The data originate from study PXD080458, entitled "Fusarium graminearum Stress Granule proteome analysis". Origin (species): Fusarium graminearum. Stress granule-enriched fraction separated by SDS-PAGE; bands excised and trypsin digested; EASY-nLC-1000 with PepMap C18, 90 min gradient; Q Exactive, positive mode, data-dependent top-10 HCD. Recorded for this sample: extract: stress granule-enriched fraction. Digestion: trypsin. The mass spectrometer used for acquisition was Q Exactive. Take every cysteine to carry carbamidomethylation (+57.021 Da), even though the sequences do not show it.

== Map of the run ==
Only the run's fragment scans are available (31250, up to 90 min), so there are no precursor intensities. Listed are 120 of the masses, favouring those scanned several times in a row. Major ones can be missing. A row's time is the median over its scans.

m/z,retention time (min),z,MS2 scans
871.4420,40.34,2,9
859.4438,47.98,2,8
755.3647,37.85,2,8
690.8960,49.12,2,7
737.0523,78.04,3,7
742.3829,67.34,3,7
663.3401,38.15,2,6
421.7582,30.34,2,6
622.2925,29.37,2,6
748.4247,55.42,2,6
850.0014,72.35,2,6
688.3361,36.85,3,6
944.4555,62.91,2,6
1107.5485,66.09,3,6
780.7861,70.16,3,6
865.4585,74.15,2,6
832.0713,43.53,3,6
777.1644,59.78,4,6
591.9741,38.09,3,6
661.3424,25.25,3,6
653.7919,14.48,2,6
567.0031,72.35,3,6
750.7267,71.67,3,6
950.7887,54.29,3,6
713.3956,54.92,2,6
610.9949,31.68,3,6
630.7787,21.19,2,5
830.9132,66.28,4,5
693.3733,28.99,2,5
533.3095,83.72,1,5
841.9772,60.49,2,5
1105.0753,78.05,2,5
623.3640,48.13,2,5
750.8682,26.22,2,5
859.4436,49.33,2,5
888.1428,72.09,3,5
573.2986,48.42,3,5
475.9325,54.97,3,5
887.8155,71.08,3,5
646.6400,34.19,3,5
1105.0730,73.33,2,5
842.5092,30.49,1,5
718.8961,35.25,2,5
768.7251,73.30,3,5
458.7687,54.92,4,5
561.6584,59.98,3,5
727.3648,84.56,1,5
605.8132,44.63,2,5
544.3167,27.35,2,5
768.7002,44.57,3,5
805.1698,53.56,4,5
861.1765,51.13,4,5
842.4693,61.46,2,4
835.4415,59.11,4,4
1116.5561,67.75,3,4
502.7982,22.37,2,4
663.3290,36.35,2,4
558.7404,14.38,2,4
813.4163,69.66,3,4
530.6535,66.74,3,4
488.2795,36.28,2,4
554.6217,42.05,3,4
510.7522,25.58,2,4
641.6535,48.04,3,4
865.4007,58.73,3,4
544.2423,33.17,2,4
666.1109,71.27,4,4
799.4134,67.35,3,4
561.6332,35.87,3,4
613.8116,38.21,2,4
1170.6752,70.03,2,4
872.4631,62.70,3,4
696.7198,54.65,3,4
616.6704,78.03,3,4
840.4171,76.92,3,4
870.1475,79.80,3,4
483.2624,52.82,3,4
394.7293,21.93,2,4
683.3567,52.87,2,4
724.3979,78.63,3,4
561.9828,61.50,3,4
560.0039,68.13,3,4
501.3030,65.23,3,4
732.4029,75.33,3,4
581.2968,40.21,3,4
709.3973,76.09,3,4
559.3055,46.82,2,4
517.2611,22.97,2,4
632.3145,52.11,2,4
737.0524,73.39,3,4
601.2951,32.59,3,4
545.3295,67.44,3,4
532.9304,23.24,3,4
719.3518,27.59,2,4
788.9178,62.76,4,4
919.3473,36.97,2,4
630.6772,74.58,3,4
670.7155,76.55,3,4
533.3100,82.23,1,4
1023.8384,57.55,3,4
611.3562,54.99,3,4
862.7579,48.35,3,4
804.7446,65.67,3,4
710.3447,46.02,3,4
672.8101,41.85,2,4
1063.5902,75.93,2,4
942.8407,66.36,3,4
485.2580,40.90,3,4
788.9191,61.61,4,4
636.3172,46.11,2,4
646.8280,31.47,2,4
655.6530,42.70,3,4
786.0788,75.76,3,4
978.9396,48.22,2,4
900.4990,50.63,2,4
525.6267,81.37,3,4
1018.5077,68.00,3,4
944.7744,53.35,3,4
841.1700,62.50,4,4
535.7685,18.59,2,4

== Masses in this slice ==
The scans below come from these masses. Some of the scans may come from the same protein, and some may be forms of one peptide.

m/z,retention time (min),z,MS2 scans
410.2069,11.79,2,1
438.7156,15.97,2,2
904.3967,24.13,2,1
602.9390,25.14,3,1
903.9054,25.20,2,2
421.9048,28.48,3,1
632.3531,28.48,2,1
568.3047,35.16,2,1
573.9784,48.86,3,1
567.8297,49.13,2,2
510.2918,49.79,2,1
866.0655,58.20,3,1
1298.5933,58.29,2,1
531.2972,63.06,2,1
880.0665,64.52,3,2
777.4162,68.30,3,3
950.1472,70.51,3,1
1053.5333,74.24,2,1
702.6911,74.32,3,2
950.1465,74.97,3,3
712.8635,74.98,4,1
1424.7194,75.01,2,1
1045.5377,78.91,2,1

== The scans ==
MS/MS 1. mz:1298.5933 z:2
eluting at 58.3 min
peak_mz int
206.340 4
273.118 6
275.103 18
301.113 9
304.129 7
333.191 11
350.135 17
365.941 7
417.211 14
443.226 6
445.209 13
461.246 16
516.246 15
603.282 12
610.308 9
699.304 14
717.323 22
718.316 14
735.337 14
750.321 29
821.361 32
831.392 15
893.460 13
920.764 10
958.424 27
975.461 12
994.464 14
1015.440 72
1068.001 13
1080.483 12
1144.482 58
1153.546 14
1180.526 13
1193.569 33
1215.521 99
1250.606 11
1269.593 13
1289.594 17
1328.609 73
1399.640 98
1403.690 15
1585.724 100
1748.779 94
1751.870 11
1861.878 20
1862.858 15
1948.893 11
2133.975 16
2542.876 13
Assignment: EYGLANSLYWALAEGHACEQSAR (prob. 0.99)
Marked peaks:
- internal ANS, 273.118
- b2-H2O, 275.103
- y3, 333.191
- b3, 350.135
- b4-H2O, 445.209
- y4, 461.246
- b5-H2O, 516.246
- b7-H2O, 717.323
- b7-NH3, 718.316
- b7, 735.337
- y6, 750.321
- y7, 821.361
- b8-NH3, 831.392
- y8, 958.424
- b9-NH3, 994.464
- y9, 1015.440
- y10, 1144.482
- b10-NH3, 1180.526
- y11, 1215.521
- b11-H2O, 1250.606
- precursor-H2O++, 1289.594
- y12, 1328.609
- y13, 1399.640
- y14, 1585.724
- y15, 1748.779
- y16, 1861.878
- y17, 1948.893
- y19, 2133.975

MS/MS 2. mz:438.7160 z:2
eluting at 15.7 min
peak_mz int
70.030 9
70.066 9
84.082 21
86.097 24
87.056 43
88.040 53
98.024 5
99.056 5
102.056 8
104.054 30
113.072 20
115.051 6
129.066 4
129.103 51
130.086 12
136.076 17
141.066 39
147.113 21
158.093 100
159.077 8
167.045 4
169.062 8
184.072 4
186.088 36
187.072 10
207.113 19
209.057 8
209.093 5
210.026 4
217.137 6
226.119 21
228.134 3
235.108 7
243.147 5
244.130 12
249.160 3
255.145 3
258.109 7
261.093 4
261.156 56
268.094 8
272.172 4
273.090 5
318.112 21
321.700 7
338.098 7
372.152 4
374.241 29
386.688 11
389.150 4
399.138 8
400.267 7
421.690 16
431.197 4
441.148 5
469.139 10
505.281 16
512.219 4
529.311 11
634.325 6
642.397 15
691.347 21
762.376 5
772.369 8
Assignment: NAGEMINK (prob. 0.99)
Marked peaks:
- imm. K-NH3, 84.082
- imm. L/I, 86.097
- a1, 87.056
- imm. E, 102.056
- imm. M, 104.054
- internal AG, 129.066
- y1-H2O, 129.103
- y1-NH3, 130.086
- y1, 147.113
- a2, 158.093
- internal GE-CO, 159.077
- b2-NH3, 169.062
- b2, 186.088
- internal GE, 187.072
- internal IN, 228.134
- y2-H2O, 243.147
- y2-NH3, 244.130
- internal AGE, 258.109
- internal EM, 261.093
- y2, 261.156
- internal GEM, 318.112
- b4, 372.152
- y3, 374.241
- internal AGEM, 389.150
- internal GEMI, 431.197
- y4, 505.281
- y5, 634.325
- y6, 691.347
- y7, 762.376

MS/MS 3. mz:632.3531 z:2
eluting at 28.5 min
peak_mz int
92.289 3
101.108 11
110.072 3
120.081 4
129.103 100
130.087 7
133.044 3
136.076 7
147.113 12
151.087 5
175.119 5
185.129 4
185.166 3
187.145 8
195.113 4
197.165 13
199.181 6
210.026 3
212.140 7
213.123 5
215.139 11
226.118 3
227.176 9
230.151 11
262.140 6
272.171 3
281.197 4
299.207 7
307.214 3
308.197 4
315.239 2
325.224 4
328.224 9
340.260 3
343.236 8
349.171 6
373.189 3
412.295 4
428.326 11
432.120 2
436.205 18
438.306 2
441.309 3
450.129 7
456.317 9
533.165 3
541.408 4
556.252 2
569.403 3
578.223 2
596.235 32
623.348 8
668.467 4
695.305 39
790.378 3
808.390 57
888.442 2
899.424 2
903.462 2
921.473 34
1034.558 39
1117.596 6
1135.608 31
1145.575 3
Assignment: KTLIIVCSSDK (prob. 0.99)
Marked peaks:
- a1, 101.108
- y1-H2O, 129.103
- y1-NH3, 130.087
- imm. C(cam), 133.044
- y1, 147.113
- internal TL-CO, 187.145
- internal LI-CO, 199.181
- b2-H2O, 212.140
- b2-NH3, 213.123
- internal TL, 215.139
- internal LI, 227.176
- b2, 230.151
- y2, 262.140
- a3, 315.239
- b3-H2O, 325.224
- internal TLI, 328.224
- internal LII, 340.260
- b3, 343.236
- y3, 349.171
- internal IVC, 373.189
- a4, 428.326
- y4, 436.205
- b4-H2O, 438.306
- internal TLII, 441.309
- internal CSSD, 450.129
- b4, 456.317
- a5, 541.408
- b5, 569.403
- y5-H2O, 578.223
- y5, 596.235
- precursor-H2O++, 623.348
- b6, 668.467
- y6, 695.305
- y7-H2O, 790.378
- y7, 808.390
- y8-H2O, 903.462
- y8, 921.473
- y9, 1034.558
- b10, 1117.596
- y10, 1135.608

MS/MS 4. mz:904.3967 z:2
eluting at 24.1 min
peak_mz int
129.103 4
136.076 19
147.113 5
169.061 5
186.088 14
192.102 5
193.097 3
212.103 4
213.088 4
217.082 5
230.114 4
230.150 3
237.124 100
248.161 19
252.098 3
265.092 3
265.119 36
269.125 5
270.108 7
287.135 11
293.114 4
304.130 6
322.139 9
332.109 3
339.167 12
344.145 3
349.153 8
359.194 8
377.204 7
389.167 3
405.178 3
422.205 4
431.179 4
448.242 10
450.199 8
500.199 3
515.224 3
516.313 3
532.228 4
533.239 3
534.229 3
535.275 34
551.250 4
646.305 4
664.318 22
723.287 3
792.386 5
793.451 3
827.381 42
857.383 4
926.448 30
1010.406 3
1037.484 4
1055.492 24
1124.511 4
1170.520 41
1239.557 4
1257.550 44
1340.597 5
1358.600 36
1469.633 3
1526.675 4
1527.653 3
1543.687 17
Assignment: TYGQTSN[Deamidated]EVYESAETK (prob. 0.99)
Marked peaks:
- y1-H2O, 129.103
- imm. Y, 136.076
- y1, 147.113
- internal GQ, 186.088
- internal QT-H2O, 212.103
- internal ES, 217.082
- internal QT, 230.114
- y2-H2O, 230.150
- a2, 237.124
- y2, 248.161
- b2, 265.119
- internal GQT-H2O, 269.125
- internal GQT, 287.135
- internal YE, 293.114
- b3-H2O, 304.130
- b3, 322.139
- internal SN[Deamidated]E, 332.109
- internal N[Deamidated]EV, 344.145
- internal YGQ, 349.153
- y3-H2O, 359.194
- y3, 377.204
- internal SAET, 389.167
- a4, 422.205
- internal SN[Deamidated]EV, 431.179
- y4, 448.242
- b4, 450.199
- b5-H2O, 533.239
- y5, 535.275
- b5, 551.250
- y6-H2O, 646.305
- y6, 664.318
- y7, 827.381
- y8, 926.448
- y9-H2O, 1037.484
- y9, 1055.492
- y10, 1170.520
- y11, 1257.550
- y12-H2O, 1340.597
- y12, 1358.600
- y13-NH3, 1469.633
- y14, 1543.687

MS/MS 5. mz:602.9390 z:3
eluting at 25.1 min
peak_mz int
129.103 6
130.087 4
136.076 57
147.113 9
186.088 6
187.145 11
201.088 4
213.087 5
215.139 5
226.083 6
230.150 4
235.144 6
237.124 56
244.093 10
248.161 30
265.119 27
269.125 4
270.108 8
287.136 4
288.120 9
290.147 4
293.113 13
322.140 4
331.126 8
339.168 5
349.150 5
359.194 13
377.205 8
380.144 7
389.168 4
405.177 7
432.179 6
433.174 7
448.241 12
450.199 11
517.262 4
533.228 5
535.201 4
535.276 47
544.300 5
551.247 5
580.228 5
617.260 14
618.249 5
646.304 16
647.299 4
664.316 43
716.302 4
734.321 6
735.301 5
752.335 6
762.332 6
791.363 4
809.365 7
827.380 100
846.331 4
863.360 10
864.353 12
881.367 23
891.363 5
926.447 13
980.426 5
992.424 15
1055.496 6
Compared with scan 4, the neutral mass is about 0.98 Da lighter. The peaks in common include scan 4's y2, y3, y4, y5, y6, y7, y8 and y9.
Assignment: TYGQTSNEVYESAETK (prob. 0.99)
Marked peaks:
- y1-H2O, 129.103
- y1-NH3, 130.087
- imm. Y, 136.076
- y1, 147.113
- internal GQ, 186.088
- internal AE, 201.088
- internal NE-H2O, 226.083
- y2-H2O, 230.150
- a2, 237.124
- internal NE, 244.093
- y2, 248.161
- b2, 265.119
- internal GQT-H2O, 269.125
- internal ESA-H2O, 270.108
- internal GQT, 287.136
- internal ESA, 288.120
- internal YE, 293.113
- b3, 322.140
- internal SNE, 331.126
- internal YGQ, 349.150
- y3-H2O, 359.194
- y3, 377.205
- internal YES, 380.144
- internal SAET, 389.168
- b4-NH3, 433.174
- y4, 448.241
- b4, 450.199
- y5-H2O, 517.262
- y5, 535.276
- b5, 551.247
- y6-H2O, 646.304
- y6, 664.316
- b7-NH3, 735.301
- y7-H2O, 809.365
- y7, 827.380
- b8-H2O, 863.360
- b8, 881.367
- y8, 926.447
- b9, 980.426
- y9, 1055.496

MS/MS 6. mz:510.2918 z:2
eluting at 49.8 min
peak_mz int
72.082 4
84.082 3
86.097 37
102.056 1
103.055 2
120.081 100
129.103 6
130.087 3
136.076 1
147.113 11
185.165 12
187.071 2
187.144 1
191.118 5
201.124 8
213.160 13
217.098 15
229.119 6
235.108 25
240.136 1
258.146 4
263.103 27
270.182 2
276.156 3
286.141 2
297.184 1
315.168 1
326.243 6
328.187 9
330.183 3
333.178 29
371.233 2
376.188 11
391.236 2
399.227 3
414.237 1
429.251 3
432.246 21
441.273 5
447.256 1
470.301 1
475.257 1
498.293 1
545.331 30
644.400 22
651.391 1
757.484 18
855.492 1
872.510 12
Assignment: FDLVLVGEK (prob. 0.99)
Marked peaks:
- imm. V, 72.082
- imm. K-NH3, 84.082
- imm. L/I, 86.097
- imm. E, 102.056
- imm. F, 120.081
- y1-H2O, 129.103
- y1-NH3, 130.087
- y1, 147.113
- internal LV-CO, 185.165
- internal GE, 187.071
- internal DL-CO, 201.124
- internal LV, 213.160
- internal DL, 229.119
- a2, 235.108
- y2-H2O, 258.146
- b2, 263.103
- internal LVG, 270.182
- y2, 276.156
- internal VGE, 286.141
- y3-H2O, 315.168
- internal LVL, 326.243
- internal DLV, 328.187
- y3, 333.178
- b3, 376.188
- internal LVGE, 399.227
- y4-H2O, 414.237
- y4, 432.246
- internal DLVL, 441.273
- b4, 475.257
- y5, 545.331
- y6, 644.400
- y7, 757.484
- y8-NH3, 855.492
- y8, 872.510

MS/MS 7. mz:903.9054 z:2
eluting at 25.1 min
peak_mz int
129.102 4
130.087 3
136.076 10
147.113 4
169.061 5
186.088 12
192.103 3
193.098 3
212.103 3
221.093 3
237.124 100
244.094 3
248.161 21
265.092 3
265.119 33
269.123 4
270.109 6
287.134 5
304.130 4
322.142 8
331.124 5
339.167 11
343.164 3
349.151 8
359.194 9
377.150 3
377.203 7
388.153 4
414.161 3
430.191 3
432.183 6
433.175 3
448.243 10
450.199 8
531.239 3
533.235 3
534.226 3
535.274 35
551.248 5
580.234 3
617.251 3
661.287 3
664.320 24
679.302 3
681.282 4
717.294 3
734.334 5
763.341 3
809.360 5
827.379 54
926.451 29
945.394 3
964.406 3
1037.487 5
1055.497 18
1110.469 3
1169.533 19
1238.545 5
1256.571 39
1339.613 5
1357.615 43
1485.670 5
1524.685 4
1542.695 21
The same neutral mass as scan 5, at another charge and at about the same time. Recurring here: scan 5's y2, y3, y4, y5, y6, y7, y8 and y9.
Assignment: TYGQTSNEVYESAETK (prob. 0.99)
Marked peaks:
- y1-H2O, 129.102
- y1-NH3, 130.087
- imm. Y, 136.076
- y1, 147.113
- internal GQ, 186.088
- internal YG-CO, 193.098
- internal YG, 221.093
- a2, 237.124
- internal NE, 244.094
- y2, 248.161
- b2, 265.119
- internal GQT-H2O, 269.123
- internal GQT, 287.134
- b3-H2O, 304.130
- b3, 322.142
- internal SNE, 331.124
- internal NEV, 343.164
- internal YGQ, 349.151
- y3-H2O, 359.194
- y3, 377.203
- internal SNEV, 430.191
- b4-H2O, 432.183
- b4-NH3, 433.175
- y4, 448.243
- b4, 450.199
- b5-H2O, 533.235
- b5-NH3, 534.226
- y5, 535.274
- b5, 551.248
- y6, 664.320
- y12++, 679.302
- y13-H2O++, 734.334
- y14-NH3++, 763.341
- y7-H2O, 809.360
- y7, 827.379
- y8, 926.451
- y9-H2O, 1037.487
- y9, 1055.497
- y10, 1169.533
- y11-H2O, 1238.545
- y11, 1256.571
- y12-H2O, 1339.613
- y12, 1357.615
- y13, 1485.670
- y14-H2O, 1524.685
- y14, 1542.695

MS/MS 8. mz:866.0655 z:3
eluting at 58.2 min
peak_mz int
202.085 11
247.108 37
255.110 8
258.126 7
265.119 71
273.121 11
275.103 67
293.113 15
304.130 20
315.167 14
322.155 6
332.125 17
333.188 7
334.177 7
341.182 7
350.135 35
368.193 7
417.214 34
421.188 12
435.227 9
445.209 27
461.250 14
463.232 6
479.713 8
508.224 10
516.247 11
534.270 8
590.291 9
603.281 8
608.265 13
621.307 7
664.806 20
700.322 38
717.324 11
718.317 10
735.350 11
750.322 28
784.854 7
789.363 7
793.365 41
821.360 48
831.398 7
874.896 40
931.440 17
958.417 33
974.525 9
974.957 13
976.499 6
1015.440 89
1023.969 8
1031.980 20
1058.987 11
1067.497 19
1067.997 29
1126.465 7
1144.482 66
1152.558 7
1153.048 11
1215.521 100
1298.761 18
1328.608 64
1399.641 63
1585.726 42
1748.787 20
The same neutral mass as scan 1, in a different charge state and at about the same time. Shared peaks include scan 1's y8, y9, y10, y11, y12, y13, y14 and y15.
Assignment: EYGLANSLYWALAEGHACEQSAR (prob. 0.99)
Marked peaks:
- internal NS, 202.085
- internal ANS-H2O, 255.110
- internal WA, 258.126
- a2, 265.119
- internal ANS, 273.121
- b2-H2O, 275.103
- b2, 293.113
- internal NSL, 315.167
- b3-H2O, 332.125
- y3, 333.188
- internal YGL, 334.177
- b3, 350.135
- internal YWA, 421.188
- b4-H2O, 445.209
- y4, 461.250
- internal LYW, 463.232
- y8++, 479.713
- y9++, 508.224
- b5-H2O, 516.247
- internal LYWA, 534.270
- y5, 590.291
- y11++, 608.265
- y12++, 664.806
- y13++, 700.322
- b7-H2O, 717.324
- y6, 750.322
- y14-NH3++, 784.854
- y14++, 793.365
- y7, 821.360
- b8-NH3, 831.398
- y15++, 874.896
- y16++, 931.440
- y8, 958.417
- y17++, 974.957
- y9, 1015.440
- y18++, 1031.980
- y19-NH3++, 1058.987
- y19++, 1067.497
- y19++ 13C, 1067.997
- y10-H2O, 1126.465
- y10, 1144.482
- y21++, 1152.558
- y11, 1215.521
- y12, 1328.608
- y13, 1399.641
- y14, 1585.726
- y15, 1748.787

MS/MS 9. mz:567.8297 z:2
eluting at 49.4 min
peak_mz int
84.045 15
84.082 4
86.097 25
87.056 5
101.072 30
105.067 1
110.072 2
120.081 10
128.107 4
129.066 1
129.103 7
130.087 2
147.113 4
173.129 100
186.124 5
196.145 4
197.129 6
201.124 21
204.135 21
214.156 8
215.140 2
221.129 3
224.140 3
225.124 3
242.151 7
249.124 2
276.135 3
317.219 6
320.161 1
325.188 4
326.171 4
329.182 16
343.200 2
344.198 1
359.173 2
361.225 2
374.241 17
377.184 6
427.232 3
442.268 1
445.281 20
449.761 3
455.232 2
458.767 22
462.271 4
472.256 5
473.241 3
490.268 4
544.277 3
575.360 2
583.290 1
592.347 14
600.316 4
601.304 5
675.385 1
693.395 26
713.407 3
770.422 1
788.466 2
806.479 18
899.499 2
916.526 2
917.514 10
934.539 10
Assignment: SIQLTFAGIGK (prob. 0.99)
Marked peaks:
- imm. Q-NH3, 84.045
- imm. K-NH3, 84.082
- imm. L/I, 86.097
- imm. Q, 101.072
- imm. F, 120.081
- internal AG, 129.066
- y1-H2O, 129.103
- y1-NH3, 130.087
- y1, 147.113
- a2, 173.129
- y2-H2O, 186.124
- internal LT-H2O, 197.129
- b2, 201.124
- y2, 204.135
- internal IQ-CO, 214.156
- internal LT, 215.140
- internal TF-CO, 221.129
- internal IQ, 242.151
- internal TF, 249.124
- internal FAG, 276.135
- y3, 317.219
- internal TFA, 320.161
- internal QLT-H2O, 325.188
- b3, 329.182
- internal QLT, 343.200
- y4, 374.241
- internal TFAG, 377.184
- b4, 442.268
- y5, 445.281
- y9-H2O++, 458.767
- internal QLTF, 490.268
- y6, 592.347
- y7-H2O, 675.385
- y7, 693.395
- y8-H2O, 788.466
- y8, 806.479
- y9-H2O, 916.526
- y9-NH3, 917.514
- y9, 934.539

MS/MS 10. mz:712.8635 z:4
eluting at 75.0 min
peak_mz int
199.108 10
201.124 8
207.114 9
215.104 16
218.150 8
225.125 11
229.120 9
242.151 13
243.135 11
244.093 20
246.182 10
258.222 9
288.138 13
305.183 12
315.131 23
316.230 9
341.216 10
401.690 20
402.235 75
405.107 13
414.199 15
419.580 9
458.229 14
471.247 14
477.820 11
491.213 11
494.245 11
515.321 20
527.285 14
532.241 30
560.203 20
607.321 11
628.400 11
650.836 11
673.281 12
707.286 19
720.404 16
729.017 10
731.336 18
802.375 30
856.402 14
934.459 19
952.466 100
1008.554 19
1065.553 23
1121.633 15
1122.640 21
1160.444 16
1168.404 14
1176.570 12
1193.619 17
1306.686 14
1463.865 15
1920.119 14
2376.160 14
Assignment: DVPTFADAQAIADQVIQLPTEYTDVK (prob. 0.60); other (prob. 0.40)
Marked peaks:
- b2, 215.104
- y2, 246.182
- internal DAQ, 315.131
- internal ADQV, 414.199
- internal PTEY, 491.213
- internal PTFAD, 532.241
- y8-H2O, 934.459
- y8, 952.466
- y9, 1065.553
- y10-NH3, 1176.570
- y10, 1193.619
- y11, 1306.686

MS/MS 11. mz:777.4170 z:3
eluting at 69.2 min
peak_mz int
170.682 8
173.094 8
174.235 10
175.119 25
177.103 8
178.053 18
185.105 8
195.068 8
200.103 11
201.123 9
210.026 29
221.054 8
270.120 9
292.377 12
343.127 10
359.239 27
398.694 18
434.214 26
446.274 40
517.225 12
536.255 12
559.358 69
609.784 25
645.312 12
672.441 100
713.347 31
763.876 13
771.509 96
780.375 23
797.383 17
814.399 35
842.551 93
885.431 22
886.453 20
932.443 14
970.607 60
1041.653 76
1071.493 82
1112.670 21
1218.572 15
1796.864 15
Assignment: [Acetyl]-MDSIQLHFQAQLGFLIAISR (prob. 0.60); other (prob. 0.40)
Marked peaks:
- y1, 175.119
- y4, 446.274
- y5, 559.358
- y6, 672.441
- b15++, 886.453

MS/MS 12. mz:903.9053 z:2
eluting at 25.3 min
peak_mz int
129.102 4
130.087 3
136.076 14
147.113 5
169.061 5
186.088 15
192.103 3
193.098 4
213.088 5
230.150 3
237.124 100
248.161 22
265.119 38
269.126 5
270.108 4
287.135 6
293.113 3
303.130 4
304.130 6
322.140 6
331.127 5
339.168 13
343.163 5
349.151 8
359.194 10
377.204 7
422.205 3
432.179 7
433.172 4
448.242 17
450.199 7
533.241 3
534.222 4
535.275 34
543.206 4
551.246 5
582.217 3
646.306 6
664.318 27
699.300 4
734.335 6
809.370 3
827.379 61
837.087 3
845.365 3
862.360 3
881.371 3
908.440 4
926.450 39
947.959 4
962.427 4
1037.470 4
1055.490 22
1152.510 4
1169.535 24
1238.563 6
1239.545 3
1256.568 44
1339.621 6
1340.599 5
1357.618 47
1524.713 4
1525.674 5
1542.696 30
Same precursor as scan 7 and at about the same time. Shared peaks include scan 7's y6, y7, y8, y9, y10, y11, y12 and y14.
Assignment: TYGQTSNEVYESAETK (prob. 0.99)
Marked peaks:
- y1-H2O, 129.102
- y1-NH3, 130.087
- imm. Y, 136.076
- y1, 147.113
- internal GQ, 186.088
- y2-H2O, 230.150
- a2, 237.124
- y2, 248.161
- b2, 265.119
- internal GQT-H2O, 269.126
- internal GQT, 287.135
- internal YE, 293.113
- internal TSN, 303.130
- b3-H2O, 304.130
- b3, 322.140
- internal SNE, 331.127
- internal NEV, 343.163
- internal YGQ, 349.151
- y3-H2O, 359.194
- y3, 377.204
- a4, 422.205
- b4-NH3, 433.172
- y4, 448.242
- b4, 450.199
- b5-H2O, 533.241
- b5-NH3, 534.222
- y5, 535.275
- b5, 551.246
- y6-H2O, 646.306
- y6, 664.318
- y13-H2O++, 734.335
- y7-H2O, 809.370
- y7, 827.379
- b8, 881.371
- y8-H2O, 908.440
- y8, 926.450
- b9-H2O, 962.427
- y9, 1055.490
- y10-NH3, 1152.510
- y10, 1169.535
- y11-H2O, 1238.563
- y11-NH3, 1239.545
- y11, 1256.568
- y12-NH3, 1340.599
- y12, 1357.618
- y14-NH3, 1525.674
- y14, 1542.696

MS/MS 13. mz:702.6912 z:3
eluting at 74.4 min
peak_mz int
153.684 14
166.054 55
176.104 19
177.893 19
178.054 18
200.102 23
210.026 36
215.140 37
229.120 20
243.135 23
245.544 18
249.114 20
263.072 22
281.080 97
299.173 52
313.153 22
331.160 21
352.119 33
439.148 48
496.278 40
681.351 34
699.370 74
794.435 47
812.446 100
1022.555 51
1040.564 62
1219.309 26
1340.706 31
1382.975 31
Assignment: QAVITGELVEIITGATASADM[Oxidation] (prob. 0.90)
Marked peaks:
- y1, 166.054
- b2, 200.102
- internal IT, 215.140
- internal VE, 229.120
- internal EL, 243.135
- y2-H2O, 263.072
- y2, 281.080
- b3, 299.173
- internal TGAT, 331.160
- y3, 352.119
- y4, 439.148
- b5-NH3, 496.278
- b7-H2O, 681.351
- b7, 699.370
- b8-H2O, 794.435
- b8, 812.446
- b10-H2O, 1022.555
- b10, 1040.564

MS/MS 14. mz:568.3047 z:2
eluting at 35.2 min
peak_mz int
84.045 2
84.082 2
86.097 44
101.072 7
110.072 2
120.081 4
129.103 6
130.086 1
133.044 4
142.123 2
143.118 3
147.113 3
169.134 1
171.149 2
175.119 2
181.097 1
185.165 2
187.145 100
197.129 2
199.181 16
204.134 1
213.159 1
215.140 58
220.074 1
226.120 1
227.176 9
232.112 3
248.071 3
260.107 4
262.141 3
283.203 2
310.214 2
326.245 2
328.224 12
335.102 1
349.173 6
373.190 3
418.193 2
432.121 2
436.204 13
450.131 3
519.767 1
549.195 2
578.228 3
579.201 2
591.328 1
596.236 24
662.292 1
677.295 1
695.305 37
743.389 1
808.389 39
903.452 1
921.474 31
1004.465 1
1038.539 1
Compared with scan 3, the neutral mass is about 128.10 Da lighter. Recurring here: that scan's y1, y2, y3, y4, y5, y6, y7 and y8. Shifted by that mass: scan 3's b3 to 215.140 (b2 here), b4 to 328.224 (b3 here).
Assignment: TLIIVCSSDK (prob. 0.99)
Marked peaks:
- imm. K-NH3, 84.082
- imm. L/I, 86.097
- y1-H2O, 129.103
- y1-NH3, 130.086
- imm. C(cam), 133.044
- y1, 147.113
- internal IV-CO, 185.165
- a2, 187.145
- b2-H2O, 197.129
- internal LI-CO, 199.181
- internal IV, 213.159
- b2, 215.140
- internal CS-CO, 220.074
- internal LI, 227.176
- internal VC-CO, 232.112
- internal CS, 248.071
- internal VC, 260.107
- y2, 262.141
- b3-H2O, 310.214
- internal IIV, 326.245
- b3, 328.224
- internal CSS, 335.102
- y3, 349.173
- internal IVC, 373.190
- y4-H2O, 418.193
- y4, 436.204
- internal CSSD, 450.131
- y5-H2O, 578.228
- y5, 596.236
- y6-H2O, 677.295
- y6, 695.305
- y7, 808.389
- y8, 921.474

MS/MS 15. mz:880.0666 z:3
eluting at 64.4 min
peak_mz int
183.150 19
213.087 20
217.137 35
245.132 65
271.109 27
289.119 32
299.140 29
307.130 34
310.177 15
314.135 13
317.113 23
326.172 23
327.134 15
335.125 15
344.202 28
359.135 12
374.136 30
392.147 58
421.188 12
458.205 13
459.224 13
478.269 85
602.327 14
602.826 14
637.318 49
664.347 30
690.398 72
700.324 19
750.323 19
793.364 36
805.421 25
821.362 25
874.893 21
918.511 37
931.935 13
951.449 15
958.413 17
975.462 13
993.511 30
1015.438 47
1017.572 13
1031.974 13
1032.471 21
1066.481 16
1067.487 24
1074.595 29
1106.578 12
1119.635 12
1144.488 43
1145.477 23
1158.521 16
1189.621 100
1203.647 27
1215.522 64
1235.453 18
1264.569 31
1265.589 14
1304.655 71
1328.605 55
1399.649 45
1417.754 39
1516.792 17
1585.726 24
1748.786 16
Against scan 8, the neutral mass is about 42.00 Da heavier. Recurring here: scan 8's y13, y13++, y14, y14++, y15, y15++, y18++ and y19++. Shifted by that mass: that scan's b2 to 335.125, b3 to 392.147.
Assignment: [Acetyl]-EYGLANSLYWALAEGHACEQSAR (prob. 0.65); other (prob. 0.35)
Marked peaks:
- a2, 307.130
- b2-H2O, 317.113
- b2, 335.125
- b3-H2O, 374.136
- b3, 392.147
- internal YWA, 421.188
- y13++, 700.324
- y6, 750.323
- y14++, 793.364
- y7, 821.362
- y15++, 874.893
- y8, 958.413
- y9, 1015.438
- y18++, 1031.974
- y18++ 13C, 1032.471
- y19++, 1067.487
- y10, 1144.488
- y11, 1215.522
- y12, 1328.605
- y13, 1399.649
- y14, 1585.726
- y15, 1748.786

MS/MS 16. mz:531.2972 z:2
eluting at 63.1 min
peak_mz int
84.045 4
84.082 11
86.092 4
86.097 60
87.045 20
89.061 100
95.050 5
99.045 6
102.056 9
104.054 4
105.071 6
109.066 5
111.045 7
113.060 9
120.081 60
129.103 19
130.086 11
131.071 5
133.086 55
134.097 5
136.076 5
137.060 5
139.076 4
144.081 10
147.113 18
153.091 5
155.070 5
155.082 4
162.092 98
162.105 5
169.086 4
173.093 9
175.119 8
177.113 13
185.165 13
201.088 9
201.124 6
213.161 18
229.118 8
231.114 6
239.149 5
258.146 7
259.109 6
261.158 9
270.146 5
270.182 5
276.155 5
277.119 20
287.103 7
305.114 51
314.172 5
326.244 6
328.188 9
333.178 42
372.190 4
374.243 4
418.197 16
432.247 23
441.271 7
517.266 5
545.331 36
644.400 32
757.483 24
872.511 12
Against scan 6, the neutral mass is about 42.01 Da heavier. The peaks in common include scan 6's y1, y2, y3, y4, y5, y6, y7 and y8. Moved by the same mass: scan 6's b2 to 305.114, b3 to 418.197, b4 to 517.266.
Assignment: [Acetyl]-FDLVLVGEK (prob. 0.85); other (prob. 0.15)
Marked peaks:
- imm. E-H2O, 84.045
- imm. K-NH3, 84.082
- imm. L/I, 86.097
- imm. E, 102.056
- imm. F, 120.081
- y1-H2O, 129.103
- y1-NH3, 130.086
- y1, 147.113
- a1, 162.092
- internal LV-CO, 185.165
- internal DL-CO, 201.124
- internal LV, 213.161
- internal DL, 229.118
- y2-H2O, 258.146
- internal LVG, 270.182
- y2, 276.155
- a2, 277.119
- b2-H2O, 287.103
- b2, 305.114
- internal LVL, 326.244
- internal DLV, 328.188
- y3, 333.178
- b3, 418.197
- y4, 432.247
- internal DLVL, 441.271
- b4, 517.266
- y5, 545.331
- y6, 644.400
- y7, 757.483
- y8, 872.511

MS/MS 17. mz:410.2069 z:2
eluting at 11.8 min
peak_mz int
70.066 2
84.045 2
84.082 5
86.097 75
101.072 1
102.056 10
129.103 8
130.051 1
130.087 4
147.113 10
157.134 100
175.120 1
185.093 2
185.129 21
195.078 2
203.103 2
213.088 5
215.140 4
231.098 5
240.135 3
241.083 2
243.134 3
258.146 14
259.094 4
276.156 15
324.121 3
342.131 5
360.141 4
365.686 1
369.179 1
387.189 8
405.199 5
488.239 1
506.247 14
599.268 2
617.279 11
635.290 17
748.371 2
Assignment: ALETEEK (prob. 0.99)
Marked peaks:
- imm. E-H2O, 84.045
- imm. K-NH3, 84.082
- imm. L/I, 86.097
- imm. E, 102.056
- y1-H2O, 129.103
- y1-NH3, 130.087
- y1, 147.113
- a2, 157.134
- b2, 185.129
- internal ET-CO, 203.103
- internal ET-H2O, 213.088
- internal LE-CO, 215.140
- internal ET, 231.098
- internal EE-H2O, 241.083
- internal LE, 243.134
- y2-H2O, 258.146
- internal EE, 259.094
- y2, 276.156
- internal ETE-H2O, 342.131
- internal ETE, 360.141
- y6-H2O++, 365.686
- y3-H2O, 387.189
- y3, 405.199
- y4-H2O, 488.239
- y4, 506.247
- y5-H2O, 617.279
- y5, 635.290
- y6, 748.371

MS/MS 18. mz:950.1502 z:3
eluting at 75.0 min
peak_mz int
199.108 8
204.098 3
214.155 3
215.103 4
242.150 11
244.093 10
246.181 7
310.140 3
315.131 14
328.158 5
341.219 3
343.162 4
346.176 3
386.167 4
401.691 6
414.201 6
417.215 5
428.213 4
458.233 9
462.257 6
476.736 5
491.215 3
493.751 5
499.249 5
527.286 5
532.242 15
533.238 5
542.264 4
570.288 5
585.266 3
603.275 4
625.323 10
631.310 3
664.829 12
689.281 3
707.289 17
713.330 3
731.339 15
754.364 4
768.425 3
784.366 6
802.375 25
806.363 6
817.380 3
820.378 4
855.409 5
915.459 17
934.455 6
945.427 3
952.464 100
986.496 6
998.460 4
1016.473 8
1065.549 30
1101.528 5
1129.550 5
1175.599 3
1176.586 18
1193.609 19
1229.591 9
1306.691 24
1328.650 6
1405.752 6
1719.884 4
Assignment: DVPTFADAQAIADQVIQLPTEYTDVK (prob. 0.98)
Marked peaks:
- internal PT, 199.108
- internal IQ-CO, 214.155
- b2, 215.103
- internal IQ, 242.150
- internal DQ, 244.093
- y2, 246.181
- internal DAQ, 315.131
- internal QVI, 341.219
- internal DQV, 343.162
- internal PTF, 346.176
- internal ADAQ, 386.167
- internal ADQV, 414.201
- internal PTFA, 417.215
- y7++, 428.213
- y4, 462.257
- y8++, 476.736
- internal PTEY, 491.215
- internal PTFAD, 532.242
- b5-H2O, 542.264
- internal PTFADA, 603.275
- y5, 625.323
- b6, 631.310
- internal PTEYTD, 707.289
- y6, 754.364
- b8, 817.380
- y7, 855.409
- y8-H2O, 934.455
- b9, 945.427
- y8, 952.464
- b10-H2O, 998.460
- b10, 1016.473
- y9, 1065.549
- b11, 1129.550
- y10-H2O, 1175.599
- y10-NH3, 1176.586
- y10, 1193.609
- y11, 1306.691
- y12, 1405.752
- y15, 1719.884

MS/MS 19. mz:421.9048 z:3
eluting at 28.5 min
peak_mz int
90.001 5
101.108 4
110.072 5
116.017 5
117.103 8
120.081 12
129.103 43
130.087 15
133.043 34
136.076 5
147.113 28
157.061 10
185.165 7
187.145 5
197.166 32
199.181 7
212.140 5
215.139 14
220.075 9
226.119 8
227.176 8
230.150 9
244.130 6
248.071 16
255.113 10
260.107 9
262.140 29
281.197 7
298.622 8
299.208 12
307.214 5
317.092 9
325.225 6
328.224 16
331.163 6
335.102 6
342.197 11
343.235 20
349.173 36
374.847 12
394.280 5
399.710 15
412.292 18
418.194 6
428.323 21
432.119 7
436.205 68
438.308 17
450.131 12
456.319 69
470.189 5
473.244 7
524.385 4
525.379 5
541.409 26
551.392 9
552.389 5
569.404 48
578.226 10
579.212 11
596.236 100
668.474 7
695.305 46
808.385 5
Same neutral mass as scan 3, in a different charge state and at about the same time. Shared peaks include that scan's b6, y1, y2, y3, y4, y5, y6 and y7.
Assignment: KTLIIVCSSDK (prob. 0.99)
Marked peaks:
- a1, 101.108
- y1-H2O, 129.103
- y1-NH3, 130.087
- imm. C(cam), 133.043
- y1, 147.113
- internal TL-CO, 187.145
- internal LI-CO, 199.181
- b2-H2O, 212.140
- internal TL, 215.139
- internal CS-CO, 220.075
- internal LI, 227.176
- b2, 230.150
- y2-H2O, 244.130
- internal CS, 248.071
- internal VC, 260.107
- y2, 262.140
- y5++, 298.622
- internal CSS-H2O, 317.092
- b3-H2O, 325.225
- internal TLI, 328.224
- y3-H2O, 331.163
- internal CSS, 335.102
- b3, 343.235
- y3, 349.173
- y4-H2O, 418.194
- a4, 428.323
- y4, 436.205
- b4-H2O, 438.308
- internal CSSD, 450.131
- b4, 456.319
- a5, 541.409
- b5-H2O, 551.392
- b5, 569.404
- y5-H2O, 578.226
- y5-NH3, 579.212
- y5, 596.236
- b6, 668.474
- y6, 695.305
- y7, 808.385

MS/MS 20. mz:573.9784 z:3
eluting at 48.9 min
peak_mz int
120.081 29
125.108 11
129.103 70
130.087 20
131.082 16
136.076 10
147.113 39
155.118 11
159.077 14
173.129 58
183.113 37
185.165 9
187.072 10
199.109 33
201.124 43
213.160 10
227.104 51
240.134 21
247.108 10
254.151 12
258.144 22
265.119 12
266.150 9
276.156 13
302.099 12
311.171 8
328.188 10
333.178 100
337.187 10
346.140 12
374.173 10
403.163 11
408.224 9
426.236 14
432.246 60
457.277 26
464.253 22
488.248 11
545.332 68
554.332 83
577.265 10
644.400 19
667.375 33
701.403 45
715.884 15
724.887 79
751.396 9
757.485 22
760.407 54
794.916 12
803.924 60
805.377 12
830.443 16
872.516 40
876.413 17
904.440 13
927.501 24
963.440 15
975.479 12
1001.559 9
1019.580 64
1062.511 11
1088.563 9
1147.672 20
Compared with scan 6, this peptide measures about 700.34 Da heavier. Shared peaks include that scan's y1, y2, y3, y4, y5, y6, y7 and y8. Moved by the same mass: that scan's b2 to 963.440 (b9 here).
Assignment: LSAN[Deamidated]GEKFDLVLVGEK (prob. 0.99)
Marked peaks:
- imm. F, 120.081
- y1-H2O, 129.103
- y1-NH3, 130.087
- internal SA-CO, 131.082
- y1, 147.113
- internal SA, 159.077
- a2, 173.129
- b2-H2O, 183.113
- internal LV-CO, 185.165
- internal AN[Deamidated], 187.072
- b2, 201.124
- internal LV, 213.160
- b3-H2O, 254.151
- y2-H2O, 258.144
- y2, 276.156
- internal N[Deamidated]GE, 302.099
- internal DLV, 328.188
- y3, 333.178
- y4, 432.246
- y5, 545.332
- y6, 644.400
- y12++, 667.375
- y13-H2O++, 715.884
- y13++, 724.887
- y14-H2O++, 751.396
- y7, 757.485
- y14++, 760.407
- y15-H2O++, 794.916
- y15++, 803.924
- y8, 872.516
- b9, 963.440
- y9, 1019.580
- y10, 1147.672

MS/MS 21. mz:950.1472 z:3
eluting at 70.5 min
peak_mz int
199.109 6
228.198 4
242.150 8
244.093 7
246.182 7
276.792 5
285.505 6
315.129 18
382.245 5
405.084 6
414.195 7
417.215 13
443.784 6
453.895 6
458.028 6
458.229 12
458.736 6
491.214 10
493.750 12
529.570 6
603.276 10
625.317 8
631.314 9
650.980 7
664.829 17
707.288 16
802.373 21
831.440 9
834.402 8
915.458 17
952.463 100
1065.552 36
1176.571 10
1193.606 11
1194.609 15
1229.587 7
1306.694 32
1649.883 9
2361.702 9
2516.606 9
Same precursor as scan 18, but 4 min earlier. The peaks in common include that scan's b6, y2, y5, y8, y9, y10 and y11.
Assignment: DVPTFADAQAIADQVIQLPTEYTDVK (prob. 0.90)
Marked peaks:
- internal PT, 199.109
- internal IQ, 242.150
- internal DQ, 244.093
- y2, 246.182
- internal DAQ, 315.129
- internal PTFA, 417.215
- internal PTEY, 491.214
- internal PTFADA, 603.276
- y5, 625.317
- b6, 631.314
- internal PTEYTD, 707.288
- y8, 952.463
- y9, 1065.552
- y10-NH3, 1176.571
- y10, 1193.606
- y10 13C, 1194.609
- y11, 1306.694

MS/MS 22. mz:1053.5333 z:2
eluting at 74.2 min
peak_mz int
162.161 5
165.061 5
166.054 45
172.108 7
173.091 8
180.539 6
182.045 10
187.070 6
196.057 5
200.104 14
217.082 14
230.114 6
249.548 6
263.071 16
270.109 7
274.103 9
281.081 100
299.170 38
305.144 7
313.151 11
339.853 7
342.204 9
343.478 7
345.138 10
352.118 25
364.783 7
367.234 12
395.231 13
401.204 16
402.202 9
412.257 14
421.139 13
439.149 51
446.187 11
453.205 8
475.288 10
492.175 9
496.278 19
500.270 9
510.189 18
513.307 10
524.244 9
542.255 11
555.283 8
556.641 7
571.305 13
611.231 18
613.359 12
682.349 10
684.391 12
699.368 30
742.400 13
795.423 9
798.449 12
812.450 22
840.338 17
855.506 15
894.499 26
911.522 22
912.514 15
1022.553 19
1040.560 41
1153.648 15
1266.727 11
The same neutral mass as scan 13, in a different charge state and at about the same time. The peaks in common include scan 13's b3, b7, b8, b10, y1, y2, y3 and y4.
Assignment: QAVITGELVEIITGATASADM[Oxidation] (prob. 0.99)
Marked peaks:
- y1, 166.054
- a2, 172.108
- internal AT, 173.091
- internal GE, 187.070
- b2, 200.104
- y2-CH4SO, 217.082
- internal TGA, 230.114
- y2-H2O, 263.071
- internal SAD, 274.103
- y2, 281.081
- b3, 299.170
- internal ELV, 342.204
- internal ASAD, 345.138
- y3, 352.118
- b4-NH3, 395.231
- internal ITGE, 401.204
- b4, 412.257
- y4-H2O, 421.139
- y4, 439.149
- y5-CH4SO, 446.187
- y5-H2O, 492.175
- b5-NH3, 496.278
- y5, 510.189
- b5, 513.307
- y6, 611.231
- b7-NH3, 682.349
- b7, 699.368
- b8-NH3, 795.423
- b8, 812.450
- y9, 840.338
- b9-NH3, 894.499
- b9, 911.522
- b10-H2O, 1022.553
- b10, 1040.560
- b11, 1153.648
- b12, 1266.727

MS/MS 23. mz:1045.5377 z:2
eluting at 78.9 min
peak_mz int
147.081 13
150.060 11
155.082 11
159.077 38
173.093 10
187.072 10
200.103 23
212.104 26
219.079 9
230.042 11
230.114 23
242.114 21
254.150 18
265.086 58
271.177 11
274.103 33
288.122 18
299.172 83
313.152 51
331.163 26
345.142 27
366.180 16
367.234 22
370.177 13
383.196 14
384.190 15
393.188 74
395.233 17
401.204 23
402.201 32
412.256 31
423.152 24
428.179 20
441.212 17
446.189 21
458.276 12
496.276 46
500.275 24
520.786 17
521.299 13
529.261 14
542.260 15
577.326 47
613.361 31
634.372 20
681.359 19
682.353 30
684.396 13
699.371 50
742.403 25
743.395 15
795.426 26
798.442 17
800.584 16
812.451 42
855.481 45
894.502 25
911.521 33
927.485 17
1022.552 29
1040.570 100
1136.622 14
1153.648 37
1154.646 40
Against scan 13, this peptide measures about 15.99 Da lighter. Recurring here: scan 13's b2, b3, b7, b8 and b10. Shifted by that mass: scan 13's y1 to 150.060, y2 to 265.086, y4 to 423.152.
Assignment: QAVITGELVEIITGATASADM (prob. 0.99)
Marked peaks:
- y1, 150.060
- internal AT-H2O, 155.082
- internal TG, 159.077
- internal AT, 173.093
- internal GE, 187.072
- b2, 200.103
- internal TGA-H2O, 212.104
- internal TGA, 230.114
- y2, 265.086
- a3, 271.177
- internal SAD, 274.103
- b3, 299.172
- internal TGAT, 331.163
- internal ASAD, 345.142
- b4-NH3, 395.233
- internal ITGE, 401.204
- b4, 412.256
- y4, 423.152
- b5-NH3, 496.276
- b7-H2O, 681.359
- b7, 699.371
- b8-NH3, 795.426
- b8, 812.451
- b9-NH3, 894.502
- b9, 911.521
- b10-H2O, 1022.552
- b10, 1040.570
- b11-NH3, 1136.622
- b11, 1153.648
- b11 13C, 1154.646

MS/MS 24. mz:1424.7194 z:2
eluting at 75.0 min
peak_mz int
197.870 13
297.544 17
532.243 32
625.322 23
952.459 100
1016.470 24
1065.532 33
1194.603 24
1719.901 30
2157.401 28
Same neutral mass as scan 21, in a different charge state, but 5 min later. The peaks in common include scan 21's y5, y8 and y9.
Assignment: DVPTFADAQAIADQVIQLPTEYTDVK (prob. 0.60); other (prob. 0.40)
Marked peaks:
- internal PTFAD, 532.243
- y5, 625.322
- y8, 952.459
- b10, 1016.470
- y9, 1065.532
- y15, 1719.901

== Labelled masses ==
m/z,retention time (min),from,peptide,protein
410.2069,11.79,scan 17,ALETEEK,ATP synthase subunit gamma (A0A2H3FVI6)
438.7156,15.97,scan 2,NAGEMINK,ATP synthase subunit gamma (A0A2H3FVI6)
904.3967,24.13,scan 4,TYGQTSN[Deamidated]EVYESAETK,ATP synthase subunit gamma (A0A2H3FVI6)
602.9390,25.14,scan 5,TYGQTSNEVYESAETK,ATP synthase subunit gamma (A0A2H3FVI6)
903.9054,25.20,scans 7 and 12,TYGQTSNEVYESAETK,ATP synthase subunit gamma (A0A2H3FVI6)
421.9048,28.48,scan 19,KTLIIVCSSDK,ATP synthase subunit gamma (A0A2H3FVI6)
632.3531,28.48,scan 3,KTLIIVCSSDK,ATP synthase subunit gamma (A0A2H3FVI6)
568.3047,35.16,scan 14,TLIIVCSSDK,ATP synthase subunit gamma (A0A2H3FVI6)
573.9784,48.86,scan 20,LSAN[Deamidated]GEKFDLVLVGEK,ATP synthase subunit gamma (A0A2H3FVI6)
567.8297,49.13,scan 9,SIQLTFAGIGK,ATP synthase subunit gamma (A0A2H3FVI6)
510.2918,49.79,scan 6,FDLVLVGEK,ATP synthase subunit gamma (A0A2H3FVI6)
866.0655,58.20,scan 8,EYGLANSLYWALAEGHACEQSAR,ATP synthase subunit gamma (A0A2H3FVI6)
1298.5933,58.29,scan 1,EYGLANSLYWALAEGHACEQSAR,ATP synthase subunit gamma (A0A2H3FVI6)
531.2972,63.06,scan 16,[Acetyl]-FDLVLVGEK,ATP synthase subunit gamma (A0A2H3FVI6)
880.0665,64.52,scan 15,[Acetyl]-EYGLANSLYWALAEGHACEQSAR (uncertain),"ATP synthase subunit gamma (A0A2H3FVI6), if the peptide is right"
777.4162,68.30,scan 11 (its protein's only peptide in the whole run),[Acetyl]-MDSIQLHFQAQLGFLIAISR (uncertain),"Uncharacterized protein (A0A2H3G4L0), if the peptide is right (rests on one peptide)"
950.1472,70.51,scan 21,DVPTFADAQAIADQVIQLPTEYTDVK,ATP synthase subunit gamma (A0A2H3FVI6)
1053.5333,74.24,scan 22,QAVITGELVEIITGATASADM[Oxidation],ATP synthase subunit gamma (A0A2H3FVI6)
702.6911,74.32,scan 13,QAVITGELVEIITGATASADM[Oxidation],ATP synthase subunit gamma (A0A2H3FVI6)
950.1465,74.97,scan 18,DVPTFADAQAIADQVIQLPTEYTDVK,ATP synthase subunit gamma (A0A2H3FVI6)
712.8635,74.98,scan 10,DVPTFADAQAIADQVIQLPTEYTDVK (uncertain),"ATP synthase subunit gamma (A0A2H3FVI6), if the peptide is right"
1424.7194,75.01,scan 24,DVPTFADAQAIADQVIQLPTEYTDVK (uncertain),"ATP synthase subunit gamma (A0A2H3FVI6), if the peptide is right"
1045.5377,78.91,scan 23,QAVITGELVEIITGATASADM,ATP synthase subunit gamma (A0A2H3FVI6)

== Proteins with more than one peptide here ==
- Scans 1, 2, 3, 4, 5, 6, 7, 8, 9, 12, 13, 14, 16, 17, 18, 19, 20, 21, 22 and 23: 11 peptides of ATP synthase subunit gamma (FUG_LOCUS477332, A0A2H3FVI6, Gibberella zeae). These scans cover residues 73-106, 123-138, 150-186, 232-254, 264-271 and 281-301 of its 301 residues. Scans 10, 15 and 24 may belong here too.